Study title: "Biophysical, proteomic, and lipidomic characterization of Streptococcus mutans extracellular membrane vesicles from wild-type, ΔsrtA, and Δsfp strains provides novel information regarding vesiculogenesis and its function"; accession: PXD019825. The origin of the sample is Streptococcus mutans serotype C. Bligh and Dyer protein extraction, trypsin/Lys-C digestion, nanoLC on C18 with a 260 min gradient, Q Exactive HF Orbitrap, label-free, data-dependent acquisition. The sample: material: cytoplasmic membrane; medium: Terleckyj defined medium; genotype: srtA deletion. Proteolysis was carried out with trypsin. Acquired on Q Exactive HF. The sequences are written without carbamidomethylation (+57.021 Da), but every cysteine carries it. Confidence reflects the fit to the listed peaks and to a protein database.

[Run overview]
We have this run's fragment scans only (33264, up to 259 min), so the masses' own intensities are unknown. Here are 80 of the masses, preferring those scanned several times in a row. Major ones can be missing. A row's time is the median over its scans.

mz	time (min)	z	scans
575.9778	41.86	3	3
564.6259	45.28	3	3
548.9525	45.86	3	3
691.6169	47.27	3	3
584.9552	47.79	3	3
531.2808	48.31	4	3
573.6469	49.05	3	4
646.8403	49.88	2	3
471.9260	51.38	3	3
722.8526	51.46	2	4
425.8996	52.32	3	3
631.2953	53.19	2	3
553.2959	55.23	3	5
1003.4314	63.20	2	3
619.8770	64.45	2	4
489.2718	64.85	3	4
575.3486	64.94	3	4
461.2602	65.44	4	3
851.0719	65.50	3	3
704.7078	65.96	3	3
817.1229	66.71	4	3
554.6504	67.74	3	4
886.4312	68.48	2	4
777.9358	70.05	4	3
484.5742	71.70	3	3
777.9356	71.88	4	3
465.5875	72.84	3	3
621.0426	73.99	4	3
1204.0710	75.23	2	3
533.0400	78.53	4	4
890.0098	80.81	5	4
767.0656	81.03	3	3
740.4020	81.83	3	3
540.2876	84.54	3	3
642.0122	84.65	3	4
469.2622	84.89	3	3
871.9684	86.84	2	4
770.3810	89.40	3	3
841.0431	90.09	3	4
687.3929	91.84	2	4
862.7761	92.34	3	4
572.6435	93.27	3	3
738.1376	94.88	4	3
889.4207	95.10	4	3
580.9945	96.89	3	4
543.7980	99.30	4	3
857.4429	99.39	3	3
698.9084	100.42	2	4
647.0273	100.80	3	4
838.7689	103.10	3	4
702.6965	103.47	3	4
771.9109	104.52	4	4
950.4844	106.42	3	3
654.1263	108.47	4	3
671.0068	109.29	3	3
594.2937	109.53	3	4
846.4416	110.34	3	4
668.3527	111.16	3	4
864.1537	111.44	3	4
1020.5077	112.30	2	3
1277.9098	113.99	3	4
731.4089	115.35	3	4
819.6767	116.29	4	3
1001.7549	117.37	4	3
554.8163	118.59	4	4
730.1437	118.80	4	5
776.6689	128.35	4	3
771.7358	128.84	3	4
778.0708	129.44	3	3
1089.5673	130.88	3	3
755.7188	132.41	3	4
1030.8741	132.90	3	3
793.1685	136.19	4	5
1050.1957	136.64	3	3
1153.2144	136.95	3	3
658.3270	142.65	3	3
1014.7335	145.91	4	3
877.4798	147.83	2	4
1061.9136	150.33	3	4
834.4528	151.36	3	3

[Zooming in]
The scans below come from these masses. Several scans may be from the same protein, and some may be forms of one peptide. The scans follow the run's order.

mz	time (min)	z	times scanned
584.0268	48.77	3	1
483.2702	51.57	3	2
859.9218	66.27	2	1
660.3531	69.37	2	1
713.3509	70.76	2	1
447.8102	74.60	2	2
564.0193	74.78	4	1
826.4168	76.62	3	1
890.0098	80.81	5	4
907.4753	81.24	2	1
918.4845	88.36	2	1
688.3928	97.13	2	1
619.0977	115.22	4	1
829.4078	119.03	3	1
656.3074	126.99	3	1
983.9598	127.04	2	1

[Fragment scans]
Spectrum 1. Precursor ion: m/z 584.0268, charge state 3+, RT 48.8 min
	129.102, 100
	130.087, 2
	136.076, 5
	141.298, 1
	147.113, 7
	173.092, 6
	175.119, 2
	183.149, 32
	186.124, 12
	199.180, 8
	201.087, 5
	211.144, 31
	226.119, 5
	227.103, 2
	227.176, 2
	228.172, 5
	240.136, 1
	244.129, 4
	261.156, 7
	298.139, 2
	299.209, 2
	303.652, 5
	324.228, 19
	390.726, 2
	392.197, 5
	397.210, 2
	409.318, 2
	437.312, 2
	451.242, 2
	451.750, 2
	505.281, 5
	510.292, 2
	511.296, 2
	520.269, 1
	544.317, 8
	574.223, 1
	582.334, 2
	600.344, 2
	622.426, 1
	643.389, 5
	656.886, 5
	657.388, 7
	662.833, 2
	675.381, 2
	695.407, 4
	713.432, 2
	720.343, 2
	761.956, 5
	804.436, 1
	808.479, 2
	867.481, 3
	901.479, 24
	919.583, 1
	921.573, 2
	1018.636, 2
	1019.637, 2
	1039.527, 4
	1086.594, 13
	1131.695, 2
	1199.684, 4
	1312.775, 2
Putative peptide: VKPIIIGKPEAVIMNK
How sure: 99%
Source protein: Phosphatases involved in N-acetyl-glucosamine catabolism (SMU_1415c, Q8DTD6)
Annotation: y1-H2O at 129.10, y1-NH3 at 130.09, y1 at 147.11, b2-NH3 at 211.14, b2 at 228.17, y2-NH3 at 244.13, y2 at 261.16, int PEA at 298.14, int IGK at 299.21, b6-NH3++ at 324.23, y3 at 392.20, int PEAV at 397.21, int PIII at 437.31, y8++ at 451.24, y4 at 505.28, int PEAVI at 510.29, y11++ at 600.34, int PIIIGK at 622.43, y12++ at 656.89, y12++ M+1 at 657.39, y6 at 675.38, y13++ at 713.43, y14++ at 761.96, y7 at 804.44, y8 at 901.48, y10 at 1086.59, y11 at 1199.68, y12 at 1312.78
Likely co-fragmented peptide: AEIDGDIGDSHVGLQAR, 3+, precursor 584.95. Ions: y1 at 175.12, b2 at 201.09, y5 at 544.32, y6 at 643.39, y8 at 867.48, y10 at 1039.53

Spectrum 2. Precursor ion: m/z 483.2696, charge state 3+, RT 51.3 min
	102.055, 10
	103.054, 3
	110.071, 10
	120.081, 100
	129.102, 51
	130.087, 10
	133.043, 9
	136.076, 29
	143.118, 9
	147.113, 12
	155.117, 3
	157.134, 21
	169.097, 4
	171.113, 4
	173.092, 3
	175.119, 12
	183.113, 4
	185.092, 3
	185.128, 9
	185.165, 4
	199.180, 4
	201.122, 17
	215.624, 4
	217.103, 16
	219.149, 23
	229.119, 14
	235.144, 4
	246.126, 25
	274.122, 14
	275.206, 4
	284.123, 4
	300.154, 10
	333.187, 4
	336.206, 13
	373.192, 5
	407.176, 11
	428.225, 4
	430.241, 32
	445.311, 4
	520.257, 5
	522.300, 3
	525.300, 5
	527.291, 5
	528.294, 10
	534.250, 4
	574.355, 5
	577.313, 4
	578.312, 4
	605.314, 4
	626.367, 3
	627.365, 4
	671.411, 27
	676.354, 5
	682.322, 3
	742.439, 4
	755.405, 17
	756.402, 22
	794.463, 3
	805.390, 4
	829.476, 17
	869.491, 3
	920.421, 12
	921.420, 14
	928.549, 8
Putative peptide: FVCLVSAPEGLKK
How sure: 99%
Source protein: Uracil phosphoribosyltransferase (upp, Q8DST6)
Annotation: imm E at 102.06, imm F at 120.08, y1-H2O at 129.10, y1-NH3 at 130.09, imm C(cam) at 133.04, y1 at 147.11, a2 at 219.15, y2 at 275.21, int PEG at 284.12, int EGL at 300.15, y6++ at 336.21, int VCL at 373.19, b3 at 407.18, y4 at 445.31, b4 at 520.26, int PEGLK at 525.30, y5 at 574.36, y6 at 671.41, y7 at 742.44, y8 at 829.48, y9 at 928.55
Likely co-fragmented peptide: VRGDVVEIFPASR, 3+, precursor 482.27. Ions: y1 at 175.12, y3 at 333.19, b4 at 428.23, y4 at 430.24, b5 at 527.29, b7 at 755.41

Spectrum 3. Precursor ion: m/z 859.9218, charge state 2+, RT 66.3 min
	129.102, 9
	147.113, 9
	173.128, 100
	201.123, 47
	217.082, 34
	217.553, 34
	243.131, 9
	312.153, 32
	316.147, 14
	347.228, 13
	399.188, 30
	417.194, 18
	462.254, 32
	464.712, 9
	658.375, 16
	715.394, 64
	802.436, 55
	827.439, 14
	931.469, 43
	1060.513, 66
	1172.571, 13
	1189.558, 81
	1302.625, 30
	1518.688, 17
Putative peptide: SIDTLEEESGPVDSLK
How sure: 99%
Source protein: Bacitracin synthetase (bacD, Q8DTJ8)
Annotation: y1-H2O at 129.10, y1 at 147.11, a2 at 173.13, b2 at 201.12, int DT at 217.08, int LE at 243.13, int PVD at 312.15, b3 at 316.15, y3 at 347.23, b4-H2O at 399.19, b4 at 417.19, y4 at 462.25, y6 at 658.38, y7 at 715.39, y8 at 802.44, y9 at 931.47, y10 at 1060.51, y11 at 1189.56, y12 at 1302.63, y14 at 1518.69

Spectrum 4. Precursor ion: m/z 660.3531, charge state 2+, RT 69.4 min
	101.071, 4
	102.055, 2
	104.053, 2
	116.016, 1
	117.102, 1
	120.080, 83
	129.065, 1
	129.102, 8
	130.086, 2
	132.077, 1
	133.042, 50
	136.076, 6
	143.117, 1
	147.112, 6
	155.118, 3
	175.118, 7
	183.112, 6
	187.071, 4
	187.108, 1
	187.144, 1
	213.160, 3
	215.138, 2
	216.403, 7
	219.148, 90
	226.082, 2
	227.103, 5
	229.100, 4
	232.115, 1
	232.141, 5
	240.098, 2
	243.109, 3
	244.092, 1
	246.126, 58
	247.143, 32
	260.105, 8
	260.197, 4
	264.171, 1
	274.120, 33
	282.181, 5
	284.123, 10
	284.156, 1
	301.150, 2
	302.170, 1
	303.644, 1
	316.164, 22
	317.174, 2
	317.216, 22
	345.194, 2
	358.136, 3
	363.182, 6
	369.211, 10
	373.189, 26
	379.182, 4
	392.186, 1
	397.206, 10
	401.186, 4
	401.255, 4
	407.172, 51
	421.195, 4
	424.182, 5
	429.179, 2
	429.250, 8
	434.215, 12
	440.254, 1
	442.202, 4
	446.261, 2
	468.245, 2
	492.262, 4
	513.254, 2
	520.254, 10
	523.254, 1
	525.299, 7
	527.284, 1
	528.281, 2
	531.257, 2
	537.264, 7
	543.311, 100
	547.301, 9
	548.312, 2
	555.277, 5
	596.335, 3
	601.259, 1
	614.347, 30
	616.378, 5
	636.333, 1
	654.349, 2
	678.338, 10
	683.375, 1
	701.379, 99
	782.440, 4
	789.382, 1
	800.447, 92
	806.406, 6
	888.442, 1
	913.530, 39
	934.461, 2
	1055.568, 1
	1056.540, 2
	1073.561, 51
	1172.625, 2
Against scan 2, the neutral mass is about 128.10 Da lighter. Shared peaks include scan 2's b3, b4 and y1. Moved by the same mass: scan 2's y4 to 317.22 (y3 here), y5 to 446.26 (y4 here), y6 to 543.31 (y5 here), y7 to 614.35 (y6 here), y8 to 701.38 (y7 here).
Putative peptide: FVCLVSAPEGLK
How sure: 99%
Source protein: Uracil phosphoribosyltransferase (upp, Q8DST6)
Annotation: imm E at 102.06, imm F at 120.08, y1-H2O at 129.10, y1-NH3 at 130.09, imm C(cam) at 133.04, y1 at 147.11, int EG at 187.07, int VS at 187.11, int LV at 213.16, a2 at 219.15, int PE at 227.10, int CL-CO at 246.13, b2 at 247.14, int VC at 260.11, y2 at 260.20, int CL at 274.12, int PEG at 284.12, y3 at 317.22, int VCL at 373.19, a3 at 379.18, int PEGL at 397.21, b3 at 407.17, y4 at 446.26, a4 at 492.26, b4 at 520.25, y5-H2O at 525.30, y10-H2O++ at 528.28, y5 at 543.31, y6-H2O at 596.34, y6 at 614.35, y7-H2O at 683.38, y7 at 701.38, y8-H2O at 782.44, y8 at 800.45, y9 at 913.53, y10-NH3 at 1056.54, y10 at 1073.56, y11 at 1172.63

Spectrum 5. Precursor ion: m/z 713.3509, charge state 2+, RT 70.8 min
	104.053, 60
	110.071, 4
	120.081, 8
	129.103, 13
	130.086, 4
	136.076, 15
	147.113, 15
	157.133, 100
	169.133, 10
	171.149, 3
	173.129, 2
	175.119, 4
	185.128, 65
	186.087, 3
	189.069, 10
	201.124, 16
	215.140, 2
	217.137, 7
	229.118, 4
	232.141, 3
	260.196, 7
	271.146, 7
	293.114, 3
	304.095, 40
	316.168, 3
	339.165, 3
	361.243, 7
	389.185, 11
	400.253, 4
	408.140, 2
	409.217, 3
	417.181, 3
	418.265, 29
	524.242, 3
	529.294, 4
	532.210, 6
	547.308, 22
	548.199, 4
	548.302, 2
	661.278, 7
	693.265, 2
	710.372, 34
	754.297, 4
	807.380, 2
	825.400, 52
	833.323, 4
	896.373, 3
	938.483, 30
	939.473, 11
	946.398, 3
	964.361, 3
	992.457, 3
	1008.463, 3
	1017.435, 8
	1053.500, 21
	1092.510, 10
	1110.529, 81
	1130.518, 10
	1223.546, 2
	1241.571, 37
Putative peptide: ALMGDIDYEGTIK
How sure: 99%
Source protein: ATP-binding cassette domain-containing protein (IGS65_007565, A0AAX1K2G8)
Annotation: imm M at 104.05, y1-H2O at 129.10, y1-NH3 at 130.09, imm Y at 136.08, y1 at 147.11, a2 at 157.13, b2 at 185.13, int MG at 189.07, int DI-CO at 201.12, int TI at 215.14, int DI at 229.12, y2 at 260.20, int YE at 293.11, int MGD at 304.10, b3 at 316.17, y3 at 361.24, y4-H2O at 400.25, int DYE at 408.14, int LMGD at 417.18, y4 at 418.27, y5-H2O at 529.29, y5 at 547.31, y6 at 710.37, y7-H2O at 807.38, y7 at 825.40, y8 at 938.48, y9 at 1053.50, y10-H2O at 1092.51, y10 at 1110.53, y11 at 1241.57

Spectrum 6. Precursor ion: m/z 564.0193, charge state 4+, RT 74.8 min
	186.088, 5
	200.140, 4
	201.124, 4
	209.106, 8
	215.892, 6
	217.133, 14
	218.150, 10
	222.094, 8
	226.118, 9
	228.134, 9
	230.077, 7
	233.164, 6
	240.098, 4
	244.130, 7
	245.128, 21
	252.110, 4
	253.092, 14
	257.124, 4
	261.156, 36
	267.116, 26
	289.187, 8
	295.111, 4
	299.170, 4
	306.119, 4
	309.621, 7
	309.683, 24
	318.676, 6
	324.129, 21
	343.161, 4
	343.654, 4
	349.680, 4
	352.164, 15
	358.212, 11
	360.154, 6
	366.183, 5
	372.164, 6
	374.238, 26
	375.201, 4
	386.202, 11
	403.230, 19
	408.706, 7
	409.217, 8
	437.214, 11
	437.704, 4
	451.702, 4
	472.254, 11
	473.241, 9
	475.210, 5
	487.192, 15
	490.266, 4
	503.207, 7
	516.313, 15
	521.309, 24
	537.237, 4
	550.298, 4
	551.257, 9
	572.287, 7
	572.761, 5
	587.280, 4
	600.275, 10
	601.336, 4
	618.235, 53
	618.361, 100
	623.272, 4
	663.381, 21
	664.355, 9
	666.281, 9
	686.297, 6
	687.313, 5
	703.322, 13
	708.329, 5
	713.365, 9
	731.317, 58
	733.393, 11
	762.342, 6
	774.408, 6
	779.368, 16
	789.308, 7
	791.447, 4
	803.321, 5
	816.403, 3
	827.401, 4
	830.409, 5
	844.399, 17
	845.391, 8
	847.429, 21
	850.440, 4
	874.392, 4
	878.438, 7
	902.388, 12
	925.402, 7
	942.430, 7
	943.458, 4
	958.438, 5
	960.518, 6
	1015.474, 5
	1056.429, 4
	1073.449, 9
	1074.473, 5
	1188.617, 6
Putative peptide: unidentified

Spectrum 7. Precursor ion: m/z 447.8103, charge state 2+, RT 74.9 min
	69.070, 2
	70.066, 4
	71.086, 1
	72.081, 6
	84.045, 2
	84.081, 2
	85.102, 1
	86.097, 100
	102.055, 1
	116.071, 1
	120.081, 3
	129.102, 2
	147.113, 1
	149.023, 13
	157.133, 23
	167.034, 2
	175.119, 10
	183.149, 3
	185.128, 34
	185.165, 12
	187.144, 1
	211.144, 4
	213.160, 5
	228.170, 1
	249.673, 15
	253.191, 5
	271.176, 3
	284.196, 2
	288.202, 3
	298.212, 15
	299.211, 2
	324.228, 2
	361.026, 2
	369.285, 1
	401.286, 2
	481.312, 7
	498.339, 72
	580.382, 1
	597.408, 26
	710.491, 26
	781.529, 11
Putative peptide: LAIVPILR
How sure: 99%
Source protein: Uracil phosphoribosyltransferase (upp, Q8DST6)
Annotation: imm P at 70.07, imm V at 72.08, imm L/I at 86.10, a2 at 157.13, y1 at 175.12, int PI-CO at 183.15, b2 at 185.13, int IV-CO at 185.17, int PI at 211.14, int IV at 213.16, y4++ at 249.67, y2-NH3 at 271.18, int AIV at 284.20, y2 at 288.20, b3 at 298.21, y5++ at 299.21, int PIL at 324.23, y3 at 401.29, y4-NH3 at 481.31, y4 at 498.34, y5-NH3 at 580.38, y5 at 597.41, y6 at 710.49, y7 at 781.53

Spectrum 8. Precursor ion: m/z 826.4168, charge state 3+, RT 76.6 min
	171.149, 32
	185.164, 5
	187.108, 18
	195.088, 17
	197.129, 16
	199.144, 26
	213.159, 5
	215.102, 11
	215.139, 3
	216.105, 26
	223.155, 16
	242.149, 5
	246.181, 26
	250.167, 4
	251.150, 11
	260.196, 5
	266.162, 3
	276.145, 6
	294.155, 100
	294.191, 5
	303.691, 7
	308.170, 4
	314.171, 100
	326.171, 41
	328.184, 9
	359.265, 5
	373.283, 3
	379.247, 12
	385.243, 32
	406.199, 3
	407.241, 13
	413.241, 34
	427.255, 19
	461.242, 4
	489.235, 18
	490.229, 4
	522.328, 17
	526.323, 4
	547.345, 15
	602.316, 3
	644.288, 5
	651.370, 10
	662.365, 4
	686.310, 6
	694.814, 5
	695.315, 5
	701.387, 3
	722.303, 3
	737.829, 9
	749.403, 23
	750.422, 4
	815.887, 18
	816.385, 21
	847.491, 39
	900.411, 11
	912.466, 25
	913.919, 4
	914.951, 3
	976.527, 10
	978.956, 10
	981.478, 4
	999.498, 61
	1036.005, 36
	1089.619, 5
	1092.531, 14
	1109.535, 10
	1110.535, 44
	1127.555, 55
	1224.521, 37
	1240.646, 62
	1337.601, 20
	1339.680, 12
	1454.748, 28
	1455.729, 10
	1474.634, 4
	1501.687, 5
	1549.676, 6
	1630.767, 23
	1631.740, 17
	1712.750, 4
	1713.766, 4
Putative peptide: VGHIGMYRDEETLEPVEYLVK
How sure: 99%
Source protein: Uracil phosphoribosyltransferase (upp, Q8DST6)
Annotation: y2 at 246.18, a3 at 266.16, b3-H2O at 276.15, b3 at 294.16, int GHI at 308.17, int EPV at 326.17, y3 at 359.27, a4 at 379.25, int EYL at 406.20, b4 at 407.24, int PVEY at 489.24, y4 at 522.33, int PVEYL at 602.32, b11++ at 644.29, y5 at 651.37, b12-NH3++ at 686.31, b12++ at 694.81, b12++ M+1 at 695.32, int PVEYLV at 701.39, b14++ at 815.89, b14++ M+1 at 816.39, y7 at 847.49, y8 at 976.53, y17++ at 1036.01, y9 at 1089.62, b14 at 1630.77

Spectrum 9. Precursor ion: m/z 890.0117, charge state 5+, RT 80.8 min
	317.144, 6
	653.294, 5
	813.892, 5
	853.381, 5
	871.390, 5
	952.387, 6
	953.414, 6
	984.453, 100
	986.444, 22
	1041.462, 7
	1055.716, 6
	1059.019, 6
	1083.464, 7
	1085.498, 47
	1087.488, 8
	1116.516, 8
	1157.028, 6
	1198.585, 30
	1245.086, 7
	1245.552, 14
Putative peptide: unknown

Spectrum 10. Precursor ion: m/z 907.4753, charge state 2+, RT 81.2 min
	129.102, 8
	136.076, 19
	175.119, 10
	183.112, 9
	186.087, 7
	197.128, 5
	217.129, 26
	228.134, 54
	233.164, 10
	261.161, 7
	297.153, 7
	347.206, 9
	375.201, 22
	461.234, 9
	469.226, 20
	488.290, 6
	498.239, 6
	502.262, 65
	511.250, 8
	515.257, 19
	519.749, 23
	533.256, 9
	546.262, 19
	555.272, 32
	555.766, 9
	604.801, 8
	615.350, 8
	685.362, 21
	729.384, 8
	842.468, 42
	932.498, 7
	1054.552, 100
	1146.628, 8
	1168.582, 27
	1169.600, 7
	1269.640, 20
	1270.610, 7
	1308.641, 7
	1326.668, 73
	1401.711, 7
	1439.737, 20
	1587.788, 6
Putative peptide: GAVFIGTNPDLNIPTER
How sure: 99%
Source protein: Phosphatases involved in N-acetyl-glucosamine catabolism (SMU_1415c, Q8DTD6)
Annotation: y1 at 175.12, b3 at 228.13, int FI-CO at 233.16, int FI at 261.16, a4 at 347.21, b4 at 375.20, b5 at 488.29, y4 at 502.26, y5 at 615.35, y6 at 729.38, y7 at 842.47, y9 at 1054.55, y10 at 1168.58, y11 at 1269.64, y12-H2O at 1308.64, y12 at 1326.67, y13 at 1439.74

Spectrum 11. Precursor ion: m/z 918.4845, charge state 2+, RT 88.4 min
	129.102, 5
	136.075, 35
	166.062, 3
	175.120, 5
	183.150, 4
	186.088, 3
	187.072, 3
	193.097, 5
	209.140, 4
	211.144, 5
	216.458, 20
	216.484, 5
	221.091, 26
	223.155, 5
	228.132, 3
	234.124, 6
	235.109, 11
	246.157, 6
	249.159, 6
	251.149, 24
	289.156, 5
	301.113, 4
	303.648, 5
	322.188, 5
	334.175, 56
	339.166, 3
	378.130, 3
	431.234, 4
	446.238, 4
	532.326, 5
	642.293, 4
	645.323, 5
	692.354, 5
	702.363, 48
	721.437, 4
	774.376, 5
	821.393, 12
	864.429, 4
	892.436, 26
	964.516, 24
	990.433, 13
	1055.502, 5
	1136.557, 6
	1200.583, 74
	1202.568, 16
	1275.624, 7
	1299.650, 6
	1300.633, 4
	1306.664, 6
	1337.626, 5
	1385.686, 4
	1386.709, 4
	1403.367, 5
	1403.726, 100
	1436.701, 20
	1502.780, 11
Putative peptide: GYIVPGLGDAGDRLFGTK
How sure: 90%
Source protein: Uracil phosphoribosyltransferase (upp, Q8DST6)
Annotation: y1-H2O at 129.10, imm Y at 136.08, int DA at 187.07, a2 at 193.10, b2 at 221.09, int GLG at 228.13, int GDAG at 301.11, b3 at 334.18, y13-NH3++ at 645.32, y14++ at 702.36, y6 at 721.44, y9 at 964.52, y11 at 1136.56, y13 at 1306.66, y14-NH3 at 1386.71, y14 at 1403.73, y15 at 1502.78

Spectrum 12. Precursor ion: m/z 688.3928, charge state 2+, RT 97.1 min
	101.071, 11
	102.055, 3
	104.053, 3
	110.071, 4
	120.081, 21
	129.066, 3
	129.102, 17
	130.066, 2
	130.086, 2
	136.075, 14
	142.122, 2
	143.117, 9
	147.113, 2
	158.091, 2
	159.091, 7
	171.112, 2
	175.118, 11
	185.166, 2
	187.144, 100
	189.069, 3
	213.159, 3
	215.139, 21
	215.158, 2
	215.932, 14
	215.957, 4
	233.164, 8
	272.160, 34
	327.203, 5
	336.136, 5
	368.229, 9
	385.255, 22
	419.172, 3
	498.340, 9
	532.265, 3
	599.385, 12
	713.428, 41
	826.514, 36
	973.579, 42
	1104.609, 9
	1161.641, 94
Putative peptide: TIGMFINTLPIR
How sure: 99%
Source protein: Bacitracin synthetase (bacD, Q8DTJ8)
Annotation: imm M at 104.05, imm F at 120.08, int IG-CO at 143.12, y1-NH3 at 158.09, int IG at 171.11, y1 at 175.12, a2 at 187.14, int GM at 189.07, b2 at 215.14, b3 at 272.16, int GMF at 336.14, y3-NH3 at 368.23, y3 at 385.26, y4 at 498.34, y5 at 599.39, y6 at 713.43, y7 at 826.51, y8 at 973.58, y10 at 1161.64

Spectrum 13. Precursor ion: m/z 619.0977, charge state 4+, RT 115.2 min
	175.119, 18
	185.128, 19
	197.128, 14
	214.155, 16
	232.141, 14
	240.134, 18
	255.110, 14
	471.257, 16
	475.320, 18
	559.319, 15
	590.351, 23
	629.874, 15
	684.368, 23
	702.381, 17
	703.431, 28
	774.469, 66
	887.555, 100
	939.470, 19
Putative peptide: QIFVVDPMLATGGSAVLAIDSLKK
How sure: 90%
Source protein: Uracil phosphoribosyltransferase (upp, Q8DST6)
Annotation: int LA at 185.13, a2 at 214.16, b4-NH3 at 471.26, y4 at 475.32, y5 at 590.35, y13++ at 629.87, b6-H2O at 684.37, b6 at 702.38, y6 at 703.43, y7 at 774.47, y8 at 887.56

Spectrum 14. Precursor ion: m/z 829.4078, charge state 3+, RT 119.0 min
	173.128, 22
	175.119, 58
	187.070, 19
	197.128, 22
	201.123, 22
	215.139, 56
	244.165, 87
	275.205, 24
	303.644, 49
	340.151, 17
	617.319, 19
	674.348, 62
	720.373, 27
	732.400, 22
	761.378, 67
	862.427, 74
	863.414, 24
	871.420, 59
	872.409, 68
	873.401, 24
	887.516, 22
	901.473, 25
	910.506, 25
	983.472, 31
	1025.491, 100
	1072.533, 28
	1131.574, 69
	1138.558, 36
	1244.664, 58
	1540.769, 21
Putative peptide: ELDSSELNLAYIIYTSGSTGQPK
How sure: 90%
Source protein: Bacitracin synthetase (bacD, Q8DTJ8)
Annotation: a2 at 215.14, y2 at 244.17, b3-H2O at 340.15, y6 at 617.32, y7 at 674.35, y8 at 761.38, y9 at 862.43, b9-H2O at 983.47, y10 at 1025.49

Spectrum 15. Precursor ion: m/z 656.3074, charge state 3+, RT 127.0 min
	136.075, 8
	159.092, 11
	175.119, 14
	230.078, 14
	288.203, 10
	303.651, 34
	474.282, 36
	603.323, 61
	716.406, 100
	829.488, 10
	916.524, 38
Putative peptide: DNTNDFASGESILEWIR
How sure: 99%
Source protein: ATP-binding cassette domain-containing protein (IGS65_007565, A0AAX1K2G8)
Annotation: imm W at 159.09, y1 at 175.12, b2 at 230.08, y2 at 288.20, y3 at 474.28, y4 at 603.32, y5 at 716.41, y6 at 829.49, y7 at 916.52

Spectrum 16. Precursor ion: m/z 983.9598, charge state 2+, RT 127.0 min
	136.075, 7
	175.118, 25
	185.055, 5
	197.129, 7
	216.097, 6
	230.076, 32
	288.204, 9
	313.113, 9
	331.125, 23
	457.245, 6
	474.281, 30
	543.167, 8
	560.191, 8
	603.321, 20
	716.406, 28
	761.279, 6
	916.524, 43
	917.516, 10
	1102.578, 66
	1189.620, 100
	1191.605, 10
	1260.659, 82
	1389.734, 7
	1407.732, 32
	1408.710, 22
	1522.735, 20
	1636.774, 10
Same neutral mass as scan 15, at another charge and at about the same time. Shared peaks include that scan's b2, y1, y2, y3, y4, y5 and y7.
Putative peptide: DNTNDFASGESILEWIR
How sure: 99%
Source protein: ATP-binding cassette domain-containing protein (IGS65_007565, A0AAX1K2G8)
Annotation: y1 at 175.12, int NT at 216.10, b2 at 230.08, y2 at 288.20, b3-H2O at 313.11, b3 at 331.13, y3 at 474.28, b5-NH3 at 543.17, b5 at 560.19, y4 at 603.32, y5 at 716.41, b7-NH3 at 761.28, y7 at 916.52, y9 at 1102.58, y10 at 1189.62, y11 at 1260.66, y12-H2O at 1389.73, y12 at 1407.73, y13 at 1522.74, y14 at 1636.77

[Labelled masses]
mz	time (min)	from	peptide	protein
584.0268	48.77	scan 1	VKPIIIGKPEAVIMNK	Phosphatases involved in N-acetyl-glucosamine catabolism (Q8DTD6)
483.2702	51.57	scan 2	FVCLVSAPEGLKK	upp
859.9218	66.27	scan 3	SIDTLEEESGPVDSLK	bacD
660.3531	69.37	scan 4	FVCLVSAPEGLK	upp
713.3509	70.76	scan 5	ALMGDIDYEGTIK	ATP-binding cassette domain-containing protein (A0AAX1K2G8)
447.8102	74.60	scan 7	LAIVPILR	upp
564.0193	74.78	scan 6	unknown	-
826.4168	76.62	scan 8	VGHIGMYRDEETLEPVEYLVK	upp
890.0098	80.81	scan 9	unknown	-
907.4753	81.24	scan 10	GAVFIGTNPDLNIPTER	Phosphatases involved in N-acetyl-glucosamine catabolism (Q8DTD6)
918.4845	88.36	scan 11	GYIVPGLGDAGDRLFGTK	upp
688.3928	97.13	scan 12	TIGMFINTLPIR	bacD
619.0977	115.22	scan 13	QIFVVDPMLATGGSAVLAIDSLKK	upp
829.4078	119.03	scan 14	ELDSSELNLAYIIYTSGSTGQPK	bacD
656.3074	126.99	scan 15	DNTNDFASGESILEWIR	ATP-binding cassette domain-containing protein (A0AAX1K2G8)
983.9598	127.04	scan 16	DNTNDFASGESILEWIR	ATP-binding cassette domain-containing protein (A0AAX1K2G8)

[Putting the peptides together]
- Scans 1 and 10: 2 peptides of Phosphatases involved in N-acetyl-glucosamine catabolism (SMU_1415c, Q8DTD6). These scans cover residues 139-155 and 174-189 of its 257 residues.
- Scans 2, 4, 7, 8, 11 and 13: 6 peptides of Uracil phosphoribosyltransferase (upp, Q8DST6). These scans cover residues 72-79, 97-117, 126-149, 157-169 and 192-209 of its 209 residues.
- Scans 3, 12 and 14: 3 peptides of Bacitracin synthetase (bacD, Q8DTJ8). These scans cover residues 83-98, 359-370 and 631-653 of its 1455 residues.
- Scans 5, 15 and 16: 2 peptides of ATP-binding cassette domain-containing protein (IGS65_007565, A0AAX1K2G8). These scans cover residues 364-376 and 389-405 of its 539 residues.